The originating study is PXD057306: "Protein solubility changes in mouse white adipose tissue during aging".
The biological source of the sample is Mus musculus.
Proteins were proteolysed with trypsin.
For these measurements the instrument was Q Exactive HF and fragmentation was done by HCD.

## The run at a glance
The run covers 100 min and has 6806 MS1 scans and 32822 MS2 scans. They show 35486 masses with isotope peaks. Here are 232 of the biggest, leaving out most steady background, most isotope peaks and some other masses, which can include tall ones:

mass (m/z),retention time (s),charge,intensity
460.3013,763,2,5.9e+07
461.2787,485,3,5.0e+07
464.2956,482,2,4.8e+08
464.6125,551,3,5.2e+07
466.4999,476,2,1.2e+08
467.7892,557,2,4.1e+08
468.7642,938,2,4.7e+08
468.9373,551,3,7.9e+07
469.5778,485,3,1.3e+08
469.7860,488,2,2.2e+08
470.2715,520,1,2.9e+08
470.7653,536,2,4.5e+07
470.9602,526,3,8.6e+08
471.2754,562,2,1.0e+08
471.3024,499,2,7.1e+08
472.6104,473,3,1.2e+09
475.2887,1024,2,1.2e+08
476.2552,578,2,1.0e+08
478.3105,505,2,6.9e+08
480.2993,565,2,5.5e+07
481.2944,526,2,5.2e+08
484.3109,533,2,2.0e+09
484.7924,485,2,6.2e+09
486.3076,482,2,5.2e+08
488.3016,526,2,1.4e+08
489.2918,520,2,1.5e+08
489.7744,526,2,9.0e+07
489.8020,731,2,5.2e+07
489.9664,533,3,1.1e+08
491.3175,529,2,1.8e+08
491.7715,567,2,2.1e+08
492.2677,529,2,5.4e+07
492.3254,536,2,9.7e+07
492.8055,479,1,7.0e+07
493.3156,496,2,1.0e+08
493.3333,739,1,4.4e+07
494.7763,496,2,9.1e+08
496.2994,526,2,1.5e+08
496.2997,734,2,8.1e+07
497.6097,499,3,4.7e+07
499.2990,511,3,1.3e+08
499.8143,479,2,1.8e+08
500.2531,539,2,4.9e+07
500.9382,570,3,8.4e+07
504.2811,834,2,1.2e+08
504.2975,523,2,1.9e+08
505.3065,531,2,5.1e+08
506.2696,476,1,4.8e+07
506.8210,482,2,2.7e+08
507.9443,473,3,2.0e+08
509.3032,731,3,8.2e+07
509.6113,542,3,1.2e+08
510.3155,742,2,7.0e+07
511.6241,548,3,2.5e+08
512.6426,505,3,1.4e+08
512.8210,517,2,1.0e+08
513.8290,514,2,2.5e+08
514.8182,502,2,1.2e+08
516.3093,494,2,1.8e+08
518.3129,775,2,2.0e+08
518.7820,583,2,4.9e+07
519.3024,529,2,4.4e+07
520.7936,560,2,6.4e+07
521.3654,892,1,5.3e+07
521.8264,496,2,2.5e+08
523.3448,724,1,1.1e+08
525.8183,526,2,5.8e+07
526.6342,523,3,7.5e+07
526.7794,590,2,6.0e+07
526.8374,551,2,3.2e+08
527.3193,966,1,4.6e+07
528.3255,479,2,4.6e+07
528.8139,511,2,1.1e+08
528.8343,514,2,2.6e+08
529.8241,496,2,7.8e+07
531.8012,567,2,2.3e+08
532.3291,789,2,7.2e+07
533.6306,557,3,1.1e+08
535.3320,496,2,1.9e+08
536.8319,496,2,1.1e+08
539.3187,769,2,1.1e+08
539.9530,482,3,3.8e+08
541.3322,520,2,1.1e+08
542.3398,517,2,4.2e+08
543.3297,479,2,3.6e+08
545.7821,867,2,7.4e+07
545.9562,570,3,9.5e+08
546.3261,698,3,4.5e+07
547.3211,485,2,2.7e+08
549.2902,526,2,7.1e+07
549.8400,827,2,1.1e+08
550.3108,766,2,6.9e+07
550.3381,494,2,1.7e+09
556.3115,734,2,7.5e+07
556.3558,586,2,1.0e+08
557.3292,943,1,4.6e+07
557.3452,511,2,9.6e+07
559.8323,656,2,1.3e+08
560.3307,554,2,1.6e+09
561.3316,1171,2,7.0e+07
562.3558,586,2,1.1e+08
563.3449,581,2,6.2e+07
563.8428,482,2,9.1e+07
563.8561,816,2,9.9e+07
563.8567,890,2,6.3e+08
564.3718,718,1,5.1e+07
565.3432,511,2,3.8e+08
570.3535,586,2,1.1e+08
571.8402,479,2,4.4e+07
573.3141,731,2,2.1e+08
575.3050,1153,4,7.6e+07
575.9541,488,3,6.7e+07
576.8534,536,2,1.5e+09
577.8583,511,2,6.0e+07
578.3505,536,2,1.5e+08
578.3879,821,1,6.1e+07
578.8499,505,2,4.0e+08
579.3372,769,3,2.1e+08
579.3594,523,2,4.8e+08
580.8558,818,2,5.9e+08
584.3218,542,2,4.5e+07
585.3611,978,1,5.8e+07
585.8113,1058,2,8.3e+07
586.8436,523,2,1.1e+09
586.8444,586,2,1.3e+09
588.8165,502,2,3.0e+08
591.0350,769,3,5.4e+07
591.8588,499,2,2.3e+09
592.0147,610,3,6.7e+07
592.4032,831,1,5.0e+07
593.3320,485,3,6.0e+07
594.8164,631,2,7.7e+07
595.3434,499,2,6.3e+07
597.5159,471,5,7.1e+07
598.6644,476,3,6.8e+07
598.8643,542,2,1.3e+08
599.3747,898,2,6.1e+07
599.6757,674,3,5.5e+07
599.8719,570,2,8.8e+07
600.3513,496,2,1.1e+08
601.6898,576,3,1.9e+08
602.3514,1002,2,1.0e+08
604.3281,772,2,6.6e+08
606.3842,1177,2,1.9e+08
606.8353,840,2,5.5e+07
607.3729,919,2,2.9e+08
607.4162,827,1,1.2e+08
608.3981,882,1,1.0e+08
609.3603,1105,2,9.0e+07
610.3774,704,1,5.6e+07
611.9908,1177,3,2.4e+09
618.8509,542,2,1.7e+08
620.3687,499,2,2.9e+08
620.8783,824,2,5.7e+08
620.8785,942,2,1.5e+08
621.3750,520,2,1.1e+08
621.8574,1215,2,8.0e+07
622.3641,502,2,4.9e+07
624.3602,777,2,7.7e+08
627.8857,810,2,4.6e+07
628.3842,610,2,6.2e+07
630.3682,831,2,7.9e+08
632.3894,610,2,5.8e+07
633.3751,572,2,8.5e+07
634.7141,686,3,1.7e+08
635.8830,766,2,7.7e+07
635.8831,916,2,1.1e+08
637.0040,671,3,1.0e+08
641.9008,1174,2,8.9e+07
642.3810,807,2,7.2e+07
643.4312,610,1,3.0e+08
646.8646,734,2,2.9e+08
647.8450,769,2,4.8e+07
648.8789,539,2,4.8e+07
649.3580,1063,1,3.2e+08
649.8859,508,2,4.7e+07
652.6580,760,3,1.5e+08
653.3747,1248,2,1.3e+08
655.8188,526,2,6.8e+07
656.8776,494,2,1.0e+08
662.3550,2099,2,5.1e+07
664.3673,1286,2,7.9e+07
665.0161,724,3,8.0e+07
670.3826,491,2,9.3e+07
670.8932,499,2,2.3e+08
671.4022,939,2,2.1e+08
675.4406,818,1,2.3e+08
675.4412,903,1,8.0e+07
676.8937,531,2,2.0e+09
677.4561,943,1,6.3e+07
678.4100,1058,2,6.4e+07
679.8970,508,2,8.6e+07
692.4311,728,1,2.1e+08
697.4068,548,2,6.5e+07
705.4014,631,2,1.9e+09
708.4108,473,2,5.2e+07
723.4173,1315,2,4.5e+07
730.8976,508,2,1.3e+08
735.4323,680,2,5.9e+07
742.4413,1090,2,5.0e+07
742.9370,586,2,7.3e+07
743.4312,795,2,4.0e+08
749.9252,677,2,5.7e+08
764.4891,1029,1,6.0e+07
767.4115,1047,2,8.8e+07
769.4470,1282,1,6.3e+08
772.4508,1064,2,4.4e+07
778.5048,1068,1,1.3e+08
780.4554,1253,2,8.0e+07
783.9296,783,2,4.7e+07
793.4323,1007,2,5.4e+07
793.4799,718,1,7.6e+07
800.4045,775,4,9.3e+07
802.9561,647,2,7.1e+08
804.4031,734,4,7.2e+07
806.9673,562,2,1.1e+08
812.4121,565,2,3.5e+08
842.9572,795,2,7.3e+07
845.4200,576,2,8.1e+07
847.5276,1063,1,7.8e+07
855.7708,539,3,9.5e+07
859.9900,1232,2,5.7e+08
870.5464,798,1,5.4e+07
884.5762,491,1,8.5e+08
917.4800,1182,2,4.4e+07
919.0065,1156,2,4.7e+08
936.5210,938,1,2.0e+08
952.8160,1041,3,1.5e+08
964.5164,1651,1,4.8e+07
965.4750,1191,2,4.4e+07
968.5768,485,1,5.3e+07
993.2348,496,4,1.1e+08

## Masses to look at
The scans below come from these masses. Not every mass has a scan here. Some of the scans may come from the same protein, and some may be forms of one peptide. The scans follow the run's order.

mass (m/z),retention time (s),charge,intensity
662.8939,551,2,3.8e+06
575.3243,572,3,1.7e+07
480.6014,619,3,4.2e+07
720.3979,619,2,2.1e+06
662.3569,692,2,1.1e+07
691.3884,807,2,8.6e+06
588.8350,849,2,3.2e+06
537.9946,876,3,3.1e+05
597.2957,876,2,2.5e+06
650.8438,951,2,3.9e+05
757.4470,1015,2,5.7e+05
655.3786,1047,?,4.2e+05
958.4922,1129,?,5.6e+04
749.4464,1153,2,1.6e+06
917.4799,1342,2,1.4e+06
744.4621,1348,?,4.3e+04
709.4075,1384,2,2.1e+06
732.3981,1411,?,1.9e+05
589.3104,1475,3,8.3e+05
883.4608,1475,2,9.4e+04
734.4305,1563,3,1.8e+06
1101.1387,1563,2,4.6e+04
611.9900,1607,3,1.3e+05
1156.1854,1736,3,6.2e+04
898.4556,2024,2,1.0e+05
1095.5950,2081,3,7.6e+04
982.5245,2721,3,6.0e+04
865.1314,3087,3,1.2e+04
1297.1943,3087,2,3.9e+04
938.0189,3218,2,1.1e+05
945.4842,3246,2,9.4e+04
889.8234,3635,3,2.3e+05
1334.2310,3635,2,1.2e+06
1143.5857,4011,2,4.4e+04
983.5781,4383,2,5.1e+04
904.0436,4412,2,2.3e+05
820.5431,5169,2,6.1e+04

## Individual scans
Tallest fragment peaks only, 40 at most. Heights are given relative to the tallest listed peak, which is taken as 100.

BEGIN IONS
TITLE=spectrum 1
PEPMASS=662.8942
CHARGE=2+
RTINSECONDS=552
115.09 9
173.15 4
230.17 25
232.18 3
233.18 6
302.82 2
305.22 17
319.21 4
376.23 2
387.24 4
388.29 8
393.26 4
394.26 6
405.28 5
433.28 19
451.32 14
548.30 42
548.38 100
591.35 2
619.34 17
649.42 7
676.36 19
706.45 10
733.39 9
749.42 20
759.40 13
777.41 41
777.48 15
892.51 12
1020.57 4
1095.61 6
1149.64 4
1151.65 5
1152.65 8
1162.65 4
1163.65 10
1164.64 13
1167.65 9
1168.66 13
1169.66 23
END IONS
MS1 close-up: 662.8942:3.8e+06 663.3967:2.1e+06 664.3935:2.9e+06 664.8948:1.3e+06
Peak assignments:
mz,ion
451.32,y1+
548.38,y2+
649.42,y3+
706.45,y4+
777.48,y5+
892.51,y6+
433.28,b1+
548.30,b2+
619.34,b3+
676.36,b4+
777.41,b5+
759.40,b5-H2O+
405.28,a1+
591.35,a3+
749.42,a5+
305.22,tag ion
Proposed sequence: (tmtpro)-QDAGTPK(tmtpro)
Estimated confidence: 99%
Protein: 1-phosphatidylinositol 4,5-bisphosphate phosphodiesterase gamma-1 (Plcg1, Q62077)

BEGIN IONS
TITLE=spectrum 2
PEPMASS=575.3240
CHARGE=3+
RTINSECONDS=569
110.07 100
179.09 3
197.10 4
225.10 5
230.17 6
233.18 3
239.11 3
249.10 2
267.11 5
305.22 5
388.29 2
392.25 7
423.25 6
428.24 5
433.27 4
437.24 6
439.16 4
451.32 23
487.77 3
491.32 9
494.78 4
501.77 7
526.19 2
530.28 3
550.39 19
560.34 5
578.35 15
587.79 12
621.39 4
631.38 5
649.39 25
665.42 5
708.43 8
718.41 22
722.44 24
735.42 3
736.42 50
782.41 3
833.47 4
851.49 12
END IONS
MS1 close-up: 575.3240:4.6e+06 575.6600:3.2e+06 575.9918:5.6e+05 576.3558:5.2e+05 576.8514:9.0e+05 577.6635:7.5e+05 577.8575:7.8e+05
Peak assignments:
mz,ion
451.32,y1+
550.39,y2+
665.42,y3+
722.44,y4+
851.49,y5+
494.78,y6++
392.25,b1+
491.32,b2+
578.35,b3+
649.39,b4+
736.42,b5+
437.24,b6++
501.77,b7++
530.28,b8++
587.79,b9++
833.47,y5-H2O+
560.34,b3-H2O+
631.38,b4-H2O+
718.41,b5-H2O+
428.24,b6-H2O++
621.39,a4+
708.43,a5+
197.10,internal SH-CO
225.10,internal SH
239.11,internal HE-CO
249.10,internal HE-H2O
267.11,internal HE
439.16,internal HEGD
110.07,immonium H
305.22,tag ion
Proposed sequence: (tmtpro)-SVSASHEGDVK(tmtpro)
Estimated confidence: 99%
Protein: Delta(14)-sterol reductase LBR (Lbr, Q3U9G9)

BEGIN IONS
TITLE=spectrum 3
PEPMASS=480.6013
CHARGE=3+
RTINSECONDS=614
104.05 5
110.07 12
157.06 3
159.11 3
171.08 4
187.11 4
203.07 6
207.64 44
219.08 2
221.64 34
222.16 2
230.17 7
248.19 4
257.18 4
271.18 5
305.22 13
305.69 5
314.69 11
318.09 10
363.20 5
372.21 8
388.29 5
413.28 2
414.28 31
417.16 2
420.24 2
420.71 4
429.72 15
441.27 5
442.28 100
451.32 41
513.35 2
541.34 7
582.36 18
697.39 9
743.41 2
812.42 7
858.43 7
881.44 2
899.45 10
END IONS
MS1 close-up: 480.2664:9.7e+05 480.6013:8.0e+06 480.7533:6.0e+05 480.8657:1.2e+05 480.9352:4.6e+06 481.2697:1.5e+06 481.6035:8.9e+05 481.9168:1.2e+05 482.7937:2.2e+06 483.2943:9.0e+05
Peak assignments:
mz,ion
451.32,y1+
582.36,y2+
697.39,y3+
812.42,y4+
899.45,y5+
442.28,b1+
221.64,b1++
541.34,b2+
271.18,b2++
314.69,b3++
743.41,b4+
372.21,b4++
858.43,b5+
429.72,b5++
881.44,y5-H2O+
305.69,b3-H2O++
363.20,b4-H2O++
420.71,b5-H2O++
414.28,a1+
513.35,a2+
159.11,internal VS-CO
187.11,internal VS
203.07,internal SD
318.09,internal SDD
417.16,internal VSDD
104.05,immonium M
110.07,immonium H
305.22,tag ion
Proposed sequence: (tmtpro)-HVSDDMK(tmtpro)
Estimated confidence: 99%
Protein: Adenylyl cyclase-associated protein 1 (Cap1, P40124)

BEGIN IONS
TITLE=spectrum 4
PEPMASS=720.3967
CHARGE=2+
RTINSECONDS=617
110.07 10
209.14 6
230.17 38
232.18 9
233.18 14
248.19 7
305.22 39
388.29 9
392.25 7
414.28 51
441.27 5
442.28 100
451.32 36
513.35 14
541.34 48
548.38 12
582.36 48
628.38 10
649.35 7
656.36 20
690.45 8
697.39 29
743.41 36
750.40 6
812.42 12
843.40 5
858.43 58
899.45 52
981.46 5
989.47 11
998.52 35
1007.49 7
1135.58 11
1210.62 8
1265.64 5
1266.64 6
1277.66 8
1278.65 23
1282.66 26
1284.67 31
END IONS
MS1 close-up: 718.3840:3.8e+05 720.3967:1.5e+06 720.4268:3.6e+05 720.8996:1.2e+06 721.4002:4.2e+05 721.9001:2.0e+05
Same neutral mass as scan 3, in a different charge state and at about the same time. Shared peaks include that scan's b2+, b4+, b5+, y1+, y2+, y3+, y4+ and y5+.
Peak assignments:
mz,ion
451.32,y1+
582.36,y2+
697.39,y3+
812.42,y4+
899.45,y5+
998.52,y6+
442.28,b1+
541.34,b2+
628.38,b3+
743.41,b4+
858.43,b5+
989.47,b6+
414.28,a1+
513.35,a2+
110.07,immonium H
305.22,tag ion
Proposed sequence: (tmtpro)-HVSDDMK(tmtpro)
Estimated confidence: 99%
Protein: Adenylyl cyclase-associated protein 1 (Cap1, P40124)

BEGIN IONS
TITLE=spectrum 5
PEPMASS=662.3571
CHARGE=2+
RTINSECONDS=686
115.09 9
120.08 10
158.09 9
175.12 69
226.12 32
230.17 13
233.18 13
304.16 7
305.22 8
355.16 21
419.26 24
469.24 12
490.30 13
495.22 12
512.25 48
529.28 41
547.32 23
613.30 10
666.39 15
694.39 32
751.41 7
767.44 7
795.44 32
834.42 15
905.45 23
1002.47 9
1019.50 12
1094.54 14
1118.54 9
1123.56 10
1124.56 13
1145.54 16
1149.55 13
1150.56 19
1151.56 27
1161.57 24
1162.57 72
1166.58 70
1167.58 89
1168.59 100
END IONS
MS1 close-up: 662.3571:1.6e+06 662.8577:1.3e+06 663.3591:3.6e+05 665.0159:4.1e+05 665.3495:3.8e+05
Peak assignments:
mz,ion
175.12,y1+
304.16,y2+
529.28,y4+
834.42,y7+
905.45,y8+
419.26,b1+
490.30,b2+
547.32,b3+
694.39,b4+
795.44,b5+
158.09,y1-NH3+
512.25,y4-NH3+
613.30,y5-NH3+
666.39,a4+
767.44,a5+
355.16,internal PQE
120.08,immonium F
305.22,tag ion
Proposed sequence: (tmtpro)-NAGFTPQER
Estimated confidence: 99%
Protein: DNA repair nuclease/redox regulator APEX1 (Apex1, P28352)

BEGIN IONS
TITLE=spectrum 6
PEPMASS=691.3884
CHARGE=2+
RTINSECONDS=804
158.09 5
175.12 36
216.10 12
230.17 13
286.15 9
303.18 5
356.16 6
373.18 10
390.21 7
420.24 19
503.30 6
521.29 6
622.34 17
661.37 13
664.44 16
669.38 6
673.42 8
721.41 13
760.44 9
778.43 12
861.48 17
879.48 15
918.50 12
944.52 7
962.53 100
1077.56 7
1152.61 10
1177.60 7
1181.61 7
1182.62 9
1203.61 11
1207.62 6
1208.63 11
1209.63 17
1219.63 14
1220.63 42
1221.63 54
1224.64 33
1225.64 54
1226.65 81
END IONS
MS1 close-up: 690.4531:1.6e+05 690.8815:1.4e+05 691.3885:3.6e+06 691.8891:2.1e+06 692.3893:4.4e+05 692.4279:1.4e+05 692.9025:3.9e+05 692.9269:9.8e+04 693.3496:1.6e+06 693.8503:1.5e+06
Peak assignments:
mz,ion
175.12,y1+
303.18,y2+
390.21,y3+
503.30,y4+
661.37,y6+
760.44,y7+
861.48,y8+
962.53,y9+
420.24,b1+
521.29,b2+
622.34,b3+
721.41,b4+
778.43,b5+
879.48,b6+
158.09,y1-NH3+
286.15,y2-NH3+
373.18,y3-NH3+
944.52,y9-H2O+
216.10,internal SQ
Proposed sequence: (tmtpro)-DTTVGTLSQR
Estimated confidence: 99%
Protein: 26S proteasome non-ATPase regulatory subunit 7 (Psmd7, P26516)

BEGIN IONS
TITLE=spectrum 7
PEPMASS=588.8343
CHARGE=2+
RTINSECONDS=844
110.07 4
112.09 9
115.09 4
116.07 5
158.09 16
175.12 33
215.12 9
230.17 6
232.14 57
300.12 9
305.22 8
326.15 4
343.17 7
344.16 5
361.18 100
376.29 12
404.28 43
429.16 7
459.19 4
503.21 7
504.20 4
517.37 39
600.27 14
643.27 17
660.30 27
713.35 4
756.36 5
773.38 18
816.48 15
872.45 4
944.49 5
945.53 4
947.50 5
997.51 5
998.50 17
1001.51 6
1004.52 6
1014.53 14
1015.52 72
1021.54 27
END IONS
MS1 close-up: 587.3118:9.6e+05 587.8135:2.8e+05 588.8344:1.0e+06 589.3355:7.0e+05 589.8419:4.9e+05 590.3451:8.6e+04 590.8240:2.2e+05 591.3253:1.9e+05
Peak assignments:
mz,ion
175.12,y1+
232.14,y2+
361.18,y3+
660.30,y6+
773.38,y7+
404.28,b1+
517.37,b2+
816.48,b5+
945.53,b6+
158.09,y1-NH3+
215.12,y2-NH3+
343.17,y3-H2O+
344.16,y3-NH3+
459.19,y4-NH3+
643.27,y6-NH3+
756.36,y7-NH3+
376.29,a1+
300.12,internal PSD
429.16,internal PSDE
112.09,immonium R-NH3
305.22,tag ion
Proposed sequence: (tmtpro)-VLPSDEGR
Estimated confidence: 99%
Protein: Butyrophilin-like protein 9 (Btnl9, Q8BJE2)

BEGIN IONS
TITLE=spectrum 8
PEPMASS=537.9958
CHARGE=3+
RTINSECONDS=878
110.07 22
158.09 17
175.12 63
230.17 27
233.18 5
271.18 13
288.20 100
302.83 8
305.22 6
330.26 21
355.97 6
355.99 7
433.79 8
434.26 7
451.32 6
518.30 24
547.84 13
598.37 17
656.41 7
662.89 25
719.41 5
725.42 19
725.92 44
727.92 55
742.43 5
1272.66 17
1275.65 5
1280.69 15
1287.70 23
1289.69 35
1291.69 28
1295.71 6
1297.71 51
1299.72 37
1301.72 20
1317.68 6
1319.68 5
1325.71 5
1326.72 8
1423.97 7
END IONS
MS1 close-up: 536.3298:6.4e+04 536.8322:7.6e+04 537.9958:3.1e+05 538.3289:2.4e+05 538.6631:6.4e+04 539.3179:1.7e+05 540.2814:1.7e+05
Peak assignments:
mz,ion
175.12,y1+
288.20,y2+
518.30,y4+
434.26,b1+
433.79,b2++
547.84,b4++
598.37,b5++
662.89,b6++
158.09,y1-NH3+
271.18,y2-NH3+
305.22,tag ion
Proposed sequence: (tmtpro)-EK(tmtpro)VETELR
Estimated confidence: 99%
Protein: 14-3-3 protein sigma (Sfn, O70456)

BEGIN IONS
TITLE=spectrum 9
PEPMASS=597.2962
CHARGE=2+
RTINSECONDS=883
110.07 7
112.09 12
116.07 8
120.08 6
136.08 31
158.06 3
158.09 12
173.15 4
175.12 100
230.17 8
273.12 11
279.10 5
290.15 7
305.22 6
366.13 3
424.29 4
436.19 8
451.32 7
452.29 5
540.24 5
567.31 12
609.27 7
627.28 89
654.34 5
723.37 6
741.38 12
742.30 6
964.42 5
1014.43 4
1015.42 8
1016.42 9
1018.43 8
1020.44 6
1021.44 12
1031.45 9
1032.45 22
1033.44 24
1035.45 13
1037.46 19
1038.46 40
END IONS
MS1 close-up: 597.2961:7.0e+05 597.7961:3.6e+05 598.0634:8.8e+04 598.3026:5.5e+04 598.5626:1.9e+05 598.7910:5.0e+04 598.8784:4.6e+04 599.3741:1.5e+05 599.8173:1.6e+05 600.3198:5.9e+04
Peak assignments:
mz,ion
175.12,y1+
290.15,y2+
540.24,y4+
627.28,y5+
742.30,y6+
452.29,b1+
567.31,b2+
654.34,b3+
741.38,b4+
158.09,y1-NH3+
273.12,y2-NH3+
436.19,y3-NH3+
609.27,y5-H2O+
723.37,b4-H2O+
424.29,a1+
279.10,internal YD
366.13,internal SYD
112.09,immonium R-NH3
120.08,immonium F
136.08,immonium Y
305.22,tag ion
Proposed sequence: (tmtpro)-FDSSYDR
Estimated confidence: 99%
Protein: Peptidyl-prolyl cis-trans isomerase FKBP9 (Fkbp9, Q9Z247) (or a close relative)

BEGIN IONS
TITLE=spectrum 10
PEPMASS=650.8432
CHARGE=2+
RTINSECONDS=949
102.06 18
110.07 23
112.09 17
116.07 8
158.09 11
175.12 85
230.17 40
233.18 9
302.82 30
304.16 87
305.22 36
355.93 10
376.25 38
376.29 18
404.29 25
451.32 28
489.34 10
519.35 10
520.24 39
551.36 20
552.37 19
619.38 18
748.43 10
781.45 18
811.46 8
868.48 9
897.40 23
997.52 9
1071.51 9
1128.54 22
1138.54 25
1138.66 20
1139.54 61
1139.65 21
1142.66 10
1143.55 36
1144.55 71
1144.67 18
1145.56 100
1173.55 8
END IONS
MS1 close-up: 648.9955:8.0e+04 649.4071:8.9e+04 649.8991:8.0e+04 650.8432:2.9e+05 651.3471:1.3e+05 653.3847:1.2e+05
Peak assignments:
mz,ion
175.12,y1+
304.16,y2+
520.24,y4+
897.40,y7+
404.29,b1+
551.36,b2+
781.45,b4+
868.48,b5+
997.52,b6+
158.09,y1-NH3+
376.29,a1+
102.06,immonium E
112.09,immonium R-NH3
305.22,tag ion
Proposed sequence: (tmtpro)-VFTESEER
Estimated confidence: 99%
Protein: Phospholipase A-2-activating protein (Plaa, P27612)

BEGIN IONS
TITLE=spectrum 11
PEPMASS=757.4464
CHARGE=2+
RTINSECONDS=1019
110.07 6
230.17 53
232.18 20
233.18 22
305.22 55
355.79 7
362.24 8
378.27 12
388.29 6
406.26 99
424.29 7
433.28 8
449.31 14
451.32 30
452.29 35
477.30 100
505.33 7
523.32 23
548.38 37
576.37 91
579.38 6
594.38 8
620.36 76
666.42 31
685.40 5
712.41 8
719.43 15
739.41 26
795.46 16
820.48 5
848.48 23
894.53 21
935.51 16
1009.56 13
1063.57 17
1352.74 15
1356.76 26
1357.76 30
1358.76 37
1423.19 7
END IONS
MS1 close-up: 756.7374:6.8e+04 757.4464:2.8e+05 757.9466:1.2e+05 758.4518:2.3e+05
Peak assignments:
mz,ion
451.32,y1+
579.38,y2+
666.42,y3+
795.46,y4+
894.53,y5+
1009.56,y6+
406.26,b1+
505.33,b2+
620.36,b3+
719.43,b4+
848.48,b5+
935.51,b6+
1063.57,b7+
378.27,a1+
820.48,a5+
305.22,tag ion
Proposed sequence: (tmtpro)-TVDVESQK(tmtpro)
Estimated confidence: 99%
Protein: Integrator complex assembly factor WDR73 (Wdr73, Q9CWR1)

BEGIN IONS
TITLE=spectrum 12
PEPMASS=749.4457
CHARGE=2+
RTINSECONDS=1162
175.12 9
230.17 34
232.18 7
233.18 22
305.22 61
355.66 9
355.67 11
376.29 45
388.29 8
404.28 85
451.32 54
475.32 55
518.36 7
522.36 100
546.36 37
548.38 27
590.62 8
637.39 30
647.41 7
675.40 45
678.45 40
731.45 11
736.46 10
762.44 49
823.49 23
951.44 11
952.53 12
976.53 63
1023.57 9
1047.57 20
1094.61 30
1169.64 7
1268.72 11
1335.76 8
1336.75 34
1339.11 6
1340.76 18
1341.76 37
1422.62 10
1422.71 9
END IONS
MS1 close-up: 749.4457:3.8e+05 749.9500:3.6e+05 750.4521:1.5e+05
Peak assignments:
mz,ion
451.32,y1+
522.36,y2+
637.39,y3+
736.46,y4+
823.49,y5+
952.53,y6+
1023.57,y7+
1094.61,y8+
404.28,b1+
475.32,b2+
546.36,b3+
675.40,b4+
762.44,b5+
976.53,b7+
1047.57,b8+
376.29,a1+
518.36,a3+
647.41,a4+
305.22,tag ion
Proposed sequence: (tmtpro)-VAAESVDAK(tmtpro)
Estimated confidence: 99%
Protein: Cdc42-interacting protein 4 (Trip10, Q8CJ53)

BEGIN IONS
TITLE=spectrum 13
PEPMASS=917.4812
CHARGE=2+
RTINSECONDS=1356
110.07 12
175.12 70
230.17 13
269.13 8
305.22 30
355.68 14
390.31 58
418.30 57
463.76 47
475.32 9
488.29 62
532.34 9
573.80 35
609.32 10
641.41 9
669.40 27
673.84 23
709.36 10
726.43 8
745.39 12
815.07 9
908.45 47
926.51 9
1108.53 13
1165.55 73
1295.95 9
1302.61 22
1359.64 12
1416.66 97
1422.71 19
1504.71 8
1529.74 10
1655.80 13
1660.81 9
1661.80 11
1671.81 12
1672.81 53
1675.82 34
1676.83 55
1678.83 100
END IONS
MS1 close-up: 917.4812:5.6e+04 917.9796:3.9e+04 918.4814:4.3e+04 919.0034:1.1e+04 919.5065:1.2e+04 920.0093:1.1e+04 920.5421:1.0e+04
Peak assignments:
mz,ion
175.12,y1+
488.29,y4+
745.39,y7+
908.45,y8+
1108.53,y10+
1165.55,y11+
1302.61,y12+
1359.64,y13+
1416.66,y14+
418.30,b1+
475.32,b2+
532.34,b3+
669.40,b4+
726.43,b5+
926.51,b7+
463.76,b7++
573.80,b9++
609.32,b10++
673.84,b11++
709.36,b12++
390.31,a1+
641.41,a4+
110.07,immonium H
305.22,tag ion
Proposed sequence: (tmtpro)-IGGHGAEYGAEALER
Estimated confidence: 99%
Protein: Hemoglobin subunit alpha (Hba, P01942) (or a close relative)

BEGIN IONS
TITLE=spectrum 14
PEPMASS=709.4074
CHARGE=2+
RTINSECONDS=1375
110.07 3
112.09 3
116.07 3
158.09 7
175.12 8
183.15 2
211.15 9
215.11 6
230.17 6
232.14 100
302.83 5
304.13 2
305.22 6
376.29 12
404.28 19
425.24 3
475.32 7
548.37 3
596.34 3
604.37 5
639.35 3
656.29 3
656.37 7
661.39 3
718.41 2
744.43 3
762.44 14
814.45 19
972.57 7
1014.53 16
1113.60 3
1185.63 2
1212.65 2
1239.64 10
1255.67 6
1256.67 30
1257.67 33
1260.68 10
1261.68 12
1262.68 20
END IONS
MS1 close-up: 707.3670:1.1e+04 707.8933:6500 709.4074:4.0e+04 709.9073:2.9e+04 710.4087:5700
Peak assignments:
mz,ion
175.12,y1+
232.14,y2+
656.37,y6+
814.45,y8+
1014.53,y10+
404.28,b1+
475.32,b2+
604.37,b3+
661.39,b4+
762.44,b5+
972.57,b7+
158.09,y1-NH3+
215.11,y2-NH3+
639.35,y6-NH3+
744.43,b5-H2O+
376.29,a1+
183.15,internal PL-CO
211.15,internal PL
425.24,internal PLVD
112.09,immonium R-NH3
305.22,tag ion
Proposed sequence: (tmtpro)-VAEGTPLVDGR
Estimated confidence: 99%
Protein: Delta(14)-sterol reductase LBR (Lbr, Q3U9G9)

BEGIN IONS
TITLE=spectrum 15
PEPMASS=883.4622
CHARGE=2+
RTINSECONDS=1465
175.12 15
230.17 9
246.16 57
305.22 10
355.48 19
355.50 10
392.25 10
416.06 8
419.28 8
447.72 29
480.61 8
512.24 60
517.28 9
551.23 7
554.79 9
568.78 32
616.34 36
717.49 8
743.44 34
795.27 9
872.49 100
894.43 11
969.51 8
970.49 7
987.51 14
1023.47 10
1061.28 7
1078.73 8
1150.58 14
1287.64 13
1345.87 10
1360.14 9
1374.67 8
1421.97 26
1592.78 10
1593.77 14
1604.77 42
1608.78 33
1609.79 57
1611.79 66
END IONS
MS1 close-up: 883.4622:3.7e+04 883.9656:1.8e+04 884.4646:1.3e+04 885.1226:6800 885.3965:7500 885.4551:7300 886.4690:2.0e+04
Peak assignments:
mz,ion
175.12,y1+
246.16,y2+
517.28,y5+
743.44,y7+
872.49,y8+
987.51,y9+
1150.58,y10+
1287.64,y11+
1374.67,y12+
392.25,b1+
616.34,b3+
894.43,b5+
1023.47,b6+
512.24,b6++
568.78,b7++
969.51,y9-H2O+
970.49,y9-NH3+
305.22,tag ion
Proposed sequence: (tmtpro)-SSHYDELLAAEAR
Estimated confidence: 99%
Protein: Staphylococcal nuclease domain-containing protein 1 (Snd1, Q78PY7)

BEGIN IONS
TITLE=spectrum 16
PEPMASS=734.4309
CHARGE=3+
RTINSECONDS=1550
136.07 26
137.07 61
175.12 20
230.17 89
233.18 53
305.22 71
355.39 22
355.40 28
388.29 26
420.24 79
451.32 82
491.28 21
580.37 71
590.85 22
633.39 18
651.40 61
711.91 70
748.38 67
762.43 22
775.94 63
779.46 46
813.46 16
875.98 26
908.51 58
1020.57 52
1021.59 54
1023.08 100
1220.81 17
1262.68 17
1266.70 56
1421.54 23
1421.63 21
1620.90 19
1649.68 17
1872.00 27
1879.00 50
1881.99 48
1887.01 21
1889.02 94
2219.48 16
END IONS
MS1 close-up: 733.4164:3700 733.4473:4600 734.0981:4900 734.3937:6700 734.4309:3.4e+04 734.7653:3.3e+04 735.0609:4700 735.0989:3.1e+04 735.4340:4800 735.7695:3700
Peak assignments:
mz,ion
451.32,y1+
580.37,y2+
651.40,y3+
779.46,y4+
908.51,y5+
1021.59,y6+
420.24,b1+
491.28,b2+
748.38,b4+
590.85,b5++
711.91,b7++
775.94,b8++
875.98,b10++
633.39,y3-H2O+
762.43,y4-NH3+
305.22,tag ion
Proposed sequence: (tmtpro)-DAQEK(tmtpro)LEQAEK(tmtpro)
Estimated confidence: 99%
Protein: Tropomyosin beta chain (Tpm2, P58774)

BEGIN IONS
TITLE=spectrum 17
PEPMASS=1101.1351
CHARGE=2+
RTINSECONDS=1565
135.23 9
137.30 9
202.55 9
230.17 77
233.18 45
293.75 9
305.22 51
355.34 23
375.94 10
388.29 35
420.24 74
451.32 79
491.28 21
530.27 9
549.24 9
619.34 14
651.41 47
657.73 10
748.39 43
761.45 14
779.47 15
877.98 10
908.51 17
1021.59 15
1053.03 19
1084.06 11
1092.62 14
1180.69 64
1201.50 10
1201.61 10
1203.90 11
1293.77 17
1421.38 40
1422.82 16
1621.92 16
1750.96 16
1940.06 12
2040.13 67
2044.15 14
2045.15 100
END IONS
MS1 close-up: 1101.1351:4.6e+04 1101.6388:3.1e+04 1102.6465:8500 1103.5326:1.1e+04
The same neutral mass as scan 16, in a different charge state and at about the same time. The peaks in common include scan 16's b1+, b2+, b4+, y1+, y3+, y4+, y5+ and y6+.
Peak assignments:
mz,ion
451.32,y1+
651.41,y3+
779.47,y4+
908.51,y5+
1021.59,y6+
420.24,b1+
491.28,b2+
619.34,b3+
748.39,b4+
1180.69,b5+
1293.77,b6+
1422.82,b7+
1621.92,b9+
1750.96,b10+
761.45,y4-H2O+
1092.62,precursor-NH3++
305.22,tag ion
Proposed sequence: (tmtpro)-DAQEK(tmtpro)LEQAEK(tmtpro)
Estimated confidence: 90%
Protein: Tropomyosin beta chain (Tpm2, P58774)

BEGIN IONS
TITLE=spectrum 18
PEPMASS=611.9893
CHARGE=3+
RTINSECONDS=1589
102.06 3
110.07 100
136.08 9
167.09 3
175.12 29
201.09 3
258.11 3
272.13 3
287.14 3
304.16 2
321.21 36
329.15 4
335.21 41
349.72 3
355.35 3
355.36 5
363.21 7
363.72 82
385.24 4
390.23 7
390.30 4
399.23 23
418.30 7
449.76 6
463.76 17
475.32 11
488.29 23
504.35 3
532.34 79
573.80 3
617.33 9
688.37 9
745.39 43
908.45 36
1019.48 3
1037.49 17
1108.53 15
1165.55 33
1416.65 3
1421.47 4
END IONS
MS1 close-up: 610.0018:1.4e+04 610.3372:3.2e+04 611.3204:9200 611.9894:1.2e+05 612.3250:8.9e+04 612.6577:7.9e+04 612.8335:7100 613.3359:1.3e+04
Same neutral mass as scan 13, at another charge, but 4 min later. Recurring here: scan 13's b9++, y1+, y4+, y7+, y8+, y10+, y11+ and y14+.
Peak assignments:
mz,ion
175.12,y1+
304.16,y2+
488.29,y4+
617.33,y5+
688.37,y6+
745.39,y7+
908.45,y8+
1037.49,y9+
1108.53,y10+
1165.55,y11+
1416.65,y14+
418.30,b1+
475.32,b2+
532.34,b3+
335.21,b4++
363.72,b5++
399.23,b6++
463.76,b7++
573.80,b9++
287.14,y2-NH3+
1019.48,y9-H2O+
390.23,b6-H2O++
390.30,a1+
504.35,a3+
201.09,internal AE
258.11,internal GAE
272.13,internal AEA
329.15,internal GAEA
102.06,immonium E
110.07,immonium H
136.08,immonium Y
Proposed sequence: (tmtpro)-IGGHGAEYGAEALER
Estimated confidence: 99%
Protein: Hemoglobin subunit alpha (Hba, P01942) (or a close relative)

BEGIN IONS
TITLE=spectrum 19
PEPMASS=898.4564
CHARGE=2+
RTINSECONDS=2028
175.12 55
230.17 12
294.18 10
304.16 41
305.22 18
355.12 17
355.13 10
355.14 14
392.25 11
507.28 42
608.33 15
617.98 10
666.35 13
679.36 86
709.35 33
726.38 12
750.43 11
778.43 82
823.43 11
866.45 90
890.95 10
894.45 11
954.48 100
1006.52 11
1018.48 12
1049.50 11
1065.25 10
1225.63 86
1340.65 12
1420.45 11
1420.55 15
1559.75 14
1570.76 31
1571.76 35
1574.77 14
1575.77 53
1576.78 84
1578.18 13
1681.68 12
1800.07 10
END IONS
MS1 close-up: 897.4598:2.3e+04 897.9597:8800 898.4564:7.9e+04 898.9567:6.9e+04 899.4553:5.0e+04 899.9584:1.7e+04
Peak assignments:
mz,ion
175.12,y1+
304.16,y2+
1018.48,y8+
392.25,b1+
507.28,b2+
608.33,b3+
679.36,b4+
778.43,b5+
1006.52,b7+
726.38,y6-CH4SO+
954.48,y8-CH4SO+
1225.63,y11-CH4SO+
1340.65,y12-CH4SO+
750.43,a5+
866.45,precursor-CH4SO++
305.22,tag ion
Proposed sequence: (tmtpro)-SDTAVPMPLM(ox)EER
Estimated confidence: 85%
Next best: (tmtpro)-SDTAVPM(ox)PLMEER, probability 10%
Protein: Queuosine 5'-phosphate N-glycosylase/hydrolase (QNG1, G3X8U3)

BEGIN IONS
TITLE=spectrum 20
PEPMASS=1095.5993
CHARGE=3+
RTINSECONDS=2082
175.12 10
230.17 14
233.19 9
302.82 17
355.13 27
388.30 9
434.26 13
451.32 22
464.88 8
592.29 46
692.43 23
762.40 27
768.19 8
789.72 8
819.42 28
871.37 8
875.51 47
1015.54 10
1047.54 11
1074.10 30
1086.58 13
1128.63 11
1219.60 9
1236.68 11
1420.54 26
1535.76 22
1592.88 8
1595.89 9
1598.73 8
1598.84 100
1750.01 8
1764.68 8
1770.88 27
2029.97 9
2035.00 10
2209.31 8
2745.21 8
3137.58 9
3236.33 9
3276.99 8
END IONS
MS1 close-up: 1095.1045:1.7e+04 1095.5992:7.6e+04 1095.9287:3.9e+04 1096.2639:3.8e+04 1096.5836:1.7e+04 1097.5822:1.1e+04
Peak assignments:
mz,ion
451.32,y1+
692.43,y4+
1750.01,y11+
875.51,y11++
434.26,b1+
762.40,b5+
819.42,b6+
1015.54,b8+
1128.63,b9+
1535.76,b12+
Proposed sequence: (tmtpro)-EAAGEGPVLYEDPPDQK(tmtpro)TSPSGK(tmtpro)
Estimated confidence: 90%
Protein: DNA repair nuclease/redox regulator APEX1 (Apex1, P28352)

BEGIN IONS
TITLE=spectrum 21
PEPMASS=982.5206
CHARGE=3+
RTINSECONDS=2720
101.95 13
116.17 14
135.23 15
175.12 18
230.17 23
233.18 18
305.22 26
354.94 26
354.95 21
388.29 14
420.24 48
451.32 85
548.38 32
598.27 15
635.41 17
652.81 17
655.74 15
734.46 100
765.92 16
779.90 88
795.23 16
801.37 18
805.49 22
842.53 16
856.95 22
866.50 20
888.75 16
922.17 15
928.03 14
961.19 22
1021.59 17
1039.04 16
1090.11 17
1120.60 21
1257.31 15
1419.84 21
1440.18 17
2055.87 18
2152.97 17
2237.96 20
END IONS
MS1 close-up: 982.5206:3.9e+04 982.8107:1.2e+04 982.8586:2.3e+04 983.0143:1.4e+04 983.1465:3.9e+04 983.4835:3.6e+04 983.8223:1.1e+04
Peak assignments:
mz,ion
451.32,y1+
734.46,y3+
805.49,y4+
1120.60,y7+
1090.11,y14++
420.24,b1+
856.95,b10++
961.19,precursor-CH4SO+++
305.22,tag ion
Proposed sequence: (tmtpro)-DAEM(ox)PATEK(tmtpro)DLAEDAPWK(tmtpro)
Estimated confidence: 90%
Protein: Filamin-A (Flna, Q8BTM8)

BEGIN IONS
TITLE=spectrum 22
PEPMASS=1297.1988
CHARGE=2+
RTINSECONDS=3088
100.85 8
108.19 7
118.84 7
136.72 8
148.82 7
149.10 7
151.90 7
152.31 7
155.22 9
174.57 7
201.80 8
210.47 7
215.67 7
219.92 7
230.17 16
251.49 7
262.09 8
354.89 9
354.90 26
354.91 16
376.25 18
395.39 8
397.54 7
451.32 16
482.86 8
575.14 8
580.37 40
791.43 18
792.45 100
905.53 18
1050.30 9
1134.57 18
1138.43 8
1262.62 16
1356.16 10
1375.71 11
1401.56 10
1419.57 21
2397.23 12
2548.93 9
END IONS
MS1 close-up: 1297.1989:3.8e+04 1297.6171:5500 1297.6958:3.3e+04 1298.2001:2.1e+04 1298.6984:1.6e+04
Peak assignments:
mz,ion
451.32,y1+
580.37,y2+
792.45,y4+
905.53,y5+
376.25,b1+
791.43,b5+
1134.57,b8+
1262.62,b9+
1375.71,b10+
Proposed sequence: (tmtpro)-AGTQELDDQIQANLPDEK(tmtpro)
Estimated confidence: 99%
Protein: Calpain-1 catalytic subunit (Capn1, O35350)

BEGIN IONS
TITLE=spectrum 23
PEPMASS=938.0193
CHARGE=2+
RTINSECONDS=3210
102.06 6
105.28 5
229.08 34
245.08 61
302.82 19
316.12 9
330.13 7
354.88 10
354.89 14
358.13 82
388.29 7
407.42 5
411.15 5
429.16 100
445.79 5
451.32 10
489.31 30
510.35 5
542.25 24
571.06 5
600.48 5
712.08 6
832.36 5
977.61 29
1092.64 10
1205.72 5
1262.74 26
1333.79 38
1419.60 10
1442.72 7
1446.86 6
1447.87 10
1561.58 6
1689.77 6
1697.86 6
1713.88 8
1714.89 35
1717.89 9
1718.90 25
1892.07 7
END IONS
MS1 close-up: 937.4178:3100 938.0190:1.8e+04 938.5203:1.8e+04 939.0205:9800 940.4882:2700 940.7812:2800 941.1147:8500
Peak assignments:
mz,ion
451.32,y1+
977.61,y6+
1092.64,y7+
1205.72,y8+
1262.74,y9+
1333.79,y10+
1446.86,y11+
229.08,b2+
358.13,b3+
429.16,b4+
542.25,b5+
411.15,b4-H2O+
330.13,a3+
245.08,internal DE
316.12,internal DEA
102.06,immonium E
1447.87,y11+ M+1
Proposed sequence: (ac)-ADEALAGLDEGALRK(tmtpro)
Estimated confidence: 99%
Protein: Smoothelin (Smtn, Q921U8)

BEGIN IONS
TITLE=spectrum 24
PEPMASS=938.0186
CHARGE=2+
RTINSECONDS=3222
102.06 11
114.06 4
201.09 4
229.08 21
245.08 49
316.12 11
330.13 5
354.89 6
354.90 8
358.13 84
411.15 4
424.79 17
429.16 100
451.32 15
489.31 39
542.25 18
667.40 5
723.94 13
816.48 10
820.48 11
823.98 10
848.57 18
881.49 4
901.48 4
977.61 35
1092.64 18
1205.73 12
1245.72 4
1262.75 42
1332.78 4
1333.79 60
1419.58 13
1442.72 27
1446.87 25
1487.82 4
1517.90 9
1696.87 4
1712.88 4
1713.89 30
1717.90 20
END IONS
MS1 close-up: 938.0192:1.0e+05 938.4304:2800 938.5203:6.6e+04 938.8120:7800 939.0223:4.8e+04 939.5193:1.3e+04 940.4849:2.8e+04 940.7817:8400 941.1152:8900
Same precursor as scan 23 and at about the same time. Shared peaks include scan 23's b5+, y1+, y6+, y7+, y8+, y9+, y10+ and y11+.
Peak assignments:
mz,ion
451.32,y1+
848.57,y5+
977.61,y6+
1092.64,y7+
1205.73,y8+
1262.75,y9+
1333.79,y10+
667.40,y10++
1446.87,y11+
723.94,y11++
1517.90,y12+
823.98,y13++
881.49,y14++
114.06,b1+
229.08,b2+
358.13,b3+
429.16,b4+
542.25,b5+
1245.72,y9-NH3+
411.15,b4-H2O+
201.09,a2+
330.13,a3+
245.08,internal DE
316.12,internal DEA
102.06,immonium E
Proposed sequence: (ac)-ADEALAGLDEGALRK(tmtpro)
Estimated confidence: 99%
Protein: Smoothelin (Smtn, Q921U8)

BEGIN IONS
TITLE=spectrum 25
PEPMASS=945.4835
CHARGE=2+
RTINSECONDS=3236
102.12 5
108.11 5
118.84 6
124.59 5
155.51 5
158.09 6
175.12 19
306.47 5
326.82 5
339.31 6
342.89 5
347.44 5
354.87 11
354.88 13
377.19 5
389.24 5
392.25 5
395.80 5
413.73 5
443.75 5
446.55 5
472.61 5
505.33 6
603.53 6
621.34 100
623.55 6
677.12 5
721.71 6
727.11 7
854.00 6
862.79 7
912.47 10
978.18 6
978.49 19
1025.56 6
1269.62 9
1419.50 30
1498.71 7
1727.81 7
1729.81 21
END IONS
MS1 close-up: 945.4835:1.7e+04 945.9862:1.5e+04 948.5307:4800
Peak assignments:
mz,ion
175.12,y1+
621.34,y5+
978.49,y8+
1498.71,y12+
392.25,b1+
505.33,b2+
912.47,b5+
1025.56,b6+
1269.62,b8+
158.09,y1-NH3+
Proposed sequence: (tmtpro)-SLYEDLEDYPSVR
Estimated confidence: 99%
Protein: von Hippel-Lindau disease tumor suppressor (Vhl, P40338)

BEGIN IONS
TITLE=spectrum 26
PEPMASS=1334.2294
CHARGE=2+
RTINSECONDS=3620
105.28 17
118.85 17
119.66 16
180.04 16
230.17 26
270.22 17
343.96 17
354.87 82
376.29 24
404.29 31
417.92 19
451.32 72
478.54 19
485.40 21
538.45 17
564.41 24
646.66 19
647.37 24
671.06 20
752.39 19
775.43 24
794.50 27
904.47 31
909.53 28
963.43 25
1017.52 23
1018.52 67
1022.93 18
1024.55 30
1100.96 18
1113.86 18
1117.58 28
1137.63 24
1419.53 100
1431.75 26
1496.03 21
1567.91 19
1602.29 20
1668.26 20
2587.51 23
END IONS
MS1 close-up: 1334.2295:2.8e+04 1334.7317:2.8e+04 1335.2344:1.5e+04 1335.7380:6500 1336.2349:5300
Peak assignments:
mz,ion
451.32,y1+
564.41,y2+
794.50,y4+
909.53,y5+
1024.55,y6+
1137.63,y7+
404.29,b1+
647.37,b3+
775.43,b4+
904.47,b5+
1018.52,b6+
1117.58,b7+
1431.75,b10+
376.29,a1+
Proposed sequence: (tmtpro)-VENQENVSNLVIDDTELK(tmtpro)
Estimated confidence: 99%
Protein: Adenylyl cyclase-associated protein 1 (Cap1, P40124)

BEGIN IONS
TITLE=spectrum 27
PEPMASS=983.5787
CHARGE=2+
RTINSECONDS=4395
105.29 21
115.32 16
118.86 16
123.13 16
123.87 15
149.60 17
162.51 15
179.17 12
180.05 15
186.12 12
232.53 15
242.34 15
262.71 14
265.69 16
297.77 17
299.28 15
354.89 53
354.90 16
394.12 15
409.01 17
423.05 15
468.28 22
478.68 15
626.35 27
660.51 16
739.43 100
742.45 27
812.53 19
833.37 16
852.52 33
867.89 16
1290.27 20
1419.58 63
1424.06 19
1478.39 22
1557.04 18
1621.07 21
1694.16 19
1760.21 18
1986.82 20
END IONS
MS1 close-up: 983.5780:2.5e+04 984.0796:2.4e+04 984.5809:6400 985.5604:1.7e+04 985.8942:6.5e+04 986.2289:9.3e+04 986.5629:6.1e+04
Peak assignments:
mz,ion
742.45,y4+
468.28,b1+
626.35,b3+
739.43,b4+
852.52,b5+
Proposed sequence: (tmtpro)-YSALIIGMAYGAK(tmtpro)
Estimated confidence: 90%
Protein: ATP synthase F(0) complex subunit e, mitochondrial (Atp5me, Q06185)

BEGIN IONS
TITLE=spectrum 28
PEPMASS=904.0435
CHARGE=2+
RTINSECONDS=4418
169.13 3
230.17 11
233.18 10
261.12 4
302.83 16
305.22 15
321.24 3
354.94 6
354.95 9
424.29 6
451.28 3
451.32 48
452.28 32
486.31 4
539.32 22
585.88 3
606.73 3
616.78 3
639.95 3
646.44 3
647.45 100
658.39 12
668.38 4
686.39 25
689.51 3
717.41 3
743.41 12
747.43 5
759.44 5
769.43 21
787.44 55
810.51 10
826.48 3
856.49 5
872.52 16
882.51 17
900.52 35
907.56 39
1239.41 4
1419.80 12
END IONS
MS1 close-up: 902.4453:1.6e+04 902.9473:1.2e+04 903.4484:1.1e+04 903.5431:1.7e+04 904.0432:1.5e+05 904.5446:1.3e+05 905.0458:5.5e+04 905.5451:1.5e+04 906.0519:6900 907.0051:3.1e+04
Peak assignments:
mz,ion
451.32,y1+
647.45,y3+
810.51,y4+
907.56,y5+
452.28,b1+
539.32,b2+
686.39,b3+
787.44,b4+
900.52,b5+
668.38,b3-H2O+
769.43,b4-H2O+
882.51,b5-H2O+
424.29,a1+
658.39,a3+
759.44,a4+
872.52,a5+
261.12,internal PY
305.22,tag ion
Proposed sequence: (tmtpro)-FSFTLPYPVK(tmtpro)
Estimated confidence: 99%
Protein: Very-long-chain (3R)-3-hydroxyacyl-CoA dehydratase 3 (Hacd3, Q8K2C9)

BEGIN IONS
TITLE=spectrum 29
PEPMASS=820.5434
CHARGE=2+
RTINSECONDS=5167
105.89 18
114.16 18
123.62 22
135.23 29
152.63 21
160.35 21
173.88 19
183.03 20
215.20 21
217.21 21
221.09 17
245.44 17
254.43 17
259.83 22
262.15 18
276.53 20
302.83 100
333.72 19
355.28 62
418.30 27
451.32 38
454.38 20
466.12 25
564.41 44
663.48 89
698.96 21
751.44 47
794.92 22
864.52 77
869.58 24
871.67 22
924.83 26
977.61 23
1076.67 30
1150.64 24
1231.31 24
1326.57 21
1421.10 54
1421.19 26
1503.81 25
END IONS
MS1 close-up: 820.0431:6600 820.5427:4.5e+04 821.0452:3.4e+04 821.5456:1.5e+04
Peak assignments:
mz,ion
451.32,y1+
564.41,y2+
663.48,y3+
418.30,b1+
751.44,b4+
864.52,b5+
977.61,b6+
1076.67,b7+
Proposed sequence: (tmtpro)-IFADLIVLK(tmtpro)
Estimated confidence: 99%
Protein: Alpha-1-acid glycoprotein 2 (Orm2, P07361)

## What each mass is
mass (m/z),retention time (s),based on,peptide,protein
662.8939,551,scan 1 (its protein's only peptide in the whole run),(tmtpro)-QDAGTPK(tmtpro),Plcg1 (rests on one peptide)
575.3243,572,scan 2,(tmtpro)-SVSASHEGDVK(tmtpro),Lbr
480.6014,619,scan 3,(tmtpro)-HVSDDMK(tmtpro),Cap1
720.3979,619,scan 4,(tmtpro)-HVSDDMK(tmtpro),Cap1
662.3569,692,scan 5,(tmtpro)-NAGFTPQER,Apex1
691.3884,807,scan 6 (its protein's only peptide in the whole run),(tmtpro)-DTTVGTLSQR,Psmd7 (rests on one peptide)
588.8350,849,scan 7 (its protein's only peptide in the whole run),(tmtpro)-VLPSDEGR,Btnl9 (rests on one peptide)
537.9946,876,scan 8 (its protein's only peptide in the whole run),(tmtpro)-EK(tmtpro)VETELR,Sfn (rests on one peptide)
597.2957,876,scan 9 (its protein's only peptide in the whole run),(tmtpro)-FDSSYDR,Fkbp9 (or a close relative) (rests on one peptide)
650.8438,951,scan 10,(tmtpro)-VFTESEER,Plaa
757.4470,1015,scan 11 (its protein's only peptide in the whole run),(tmtpro)-TVDVESQK(tmtpro),Wdr73 (rests on one peptide)
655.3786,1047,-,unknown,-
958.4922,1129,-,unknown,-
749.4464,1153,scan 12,(tmtpro)-VAAESVDAK(tmtpro),Trip10
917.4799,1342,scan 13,(tmtpro)-IGGHGAEYGAEALER,Hba (or a close relative)
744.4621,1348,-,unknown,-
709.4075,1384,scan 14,(tmtpro)-VAEGTPLVDGR,Lbr
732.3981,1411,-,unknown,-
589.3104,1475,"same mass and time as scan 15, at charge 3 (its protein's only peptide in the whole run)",(tmtpro)-SSHYDELLAAEAR,Snd1 (rests on one peptide)
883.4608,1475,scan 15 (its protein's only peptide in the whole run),(tmtpro)-SSHYDELLAAEAR,Snd1 (rests on one peptide)
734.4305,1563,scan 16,(tmtpro)-DAQEK(tmtpro)LEQAEK(tmtpro),Tpm2
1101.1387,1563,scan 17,(tmtpro)-DAQEK(tmtpro)LEQAEK(tmtpro),Tpm2
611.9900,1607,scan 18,(tmtpro)-IGGHGAEYGAEALER,Hba (or a close relative)
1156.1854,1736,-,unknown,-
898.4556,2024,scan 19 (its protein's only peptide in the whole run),(tmtpro)-SDTAVPMPLM(ox)EER (site uncertain),QNG1 (rests on one peptide)
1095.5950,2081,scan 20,(tmtpro)-EAAGEGPVLYEDPPDQK(tmtpro)TSPSGK(tmtpro),Apex1
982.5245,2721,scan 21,(tmtpro)-DAEM(ox)PATEK(tmtpro)DLAEDAPWK(tmtpro),Flna
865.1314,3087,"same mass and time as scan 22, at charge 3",(tmtpro)-AGTQELDDQIQANLPDEK(tmtpro),Capn1
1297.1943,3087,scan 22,(tmtpro)-AGTQELDDQIQANLPDEK(tmtpro),Capn1
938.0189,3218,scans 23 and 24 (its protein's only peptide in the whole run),(ac)-ADEALAGLDEGALRK(tmtpro),Smtn (rests on one peptide)
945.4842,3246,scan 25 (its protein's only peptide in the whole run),(tmtpro)-SLYEDLEDYPSVR,Vhl (rests on one peptide)
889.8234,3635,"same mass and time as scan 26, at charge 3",(tmtpro)-VENQENVSNLVIDDTELK(tmtpro),Cap1
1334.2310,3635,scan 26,(tmtpro)-VENQENVSNLVIDDTELK(tmtpro),Cap1
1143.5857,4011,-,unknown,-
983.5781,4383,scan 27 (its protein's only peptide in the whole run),(tmtpro)-YSALIIGMAYGAK(tmtpro),Atp5me (rests on one peptide)
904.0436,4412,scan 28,(tmtpro)-FSFTLPYPVK(tmtpro),Hacd3
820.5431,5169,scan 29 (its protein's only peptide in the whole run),(tmtpro)-IFADLIVLK(tmtpro),Orm2 (rests on one peptide)

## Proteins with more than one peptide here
- Scans 2 and 14: 2 peptides of Delta(14)-sterol reductase LBR (Lbr, Q3U9G9). These scans cover residues 101-111 and 291-301 of its 626 residues.
- Scans 3, 4 and 26: 2 peptides of Adenylyl cyclase-associated protein 1 (Cap1, P40124). These scans cover residues 272-278 and 330-347 of its 474 residues.
- Scans 5 and 20: 2 peptides of DNA repair nuclease/redox regulator APEX1 (Apex1, P28352). These scans cover residues 35-57 and 228-236 of its 317 residues.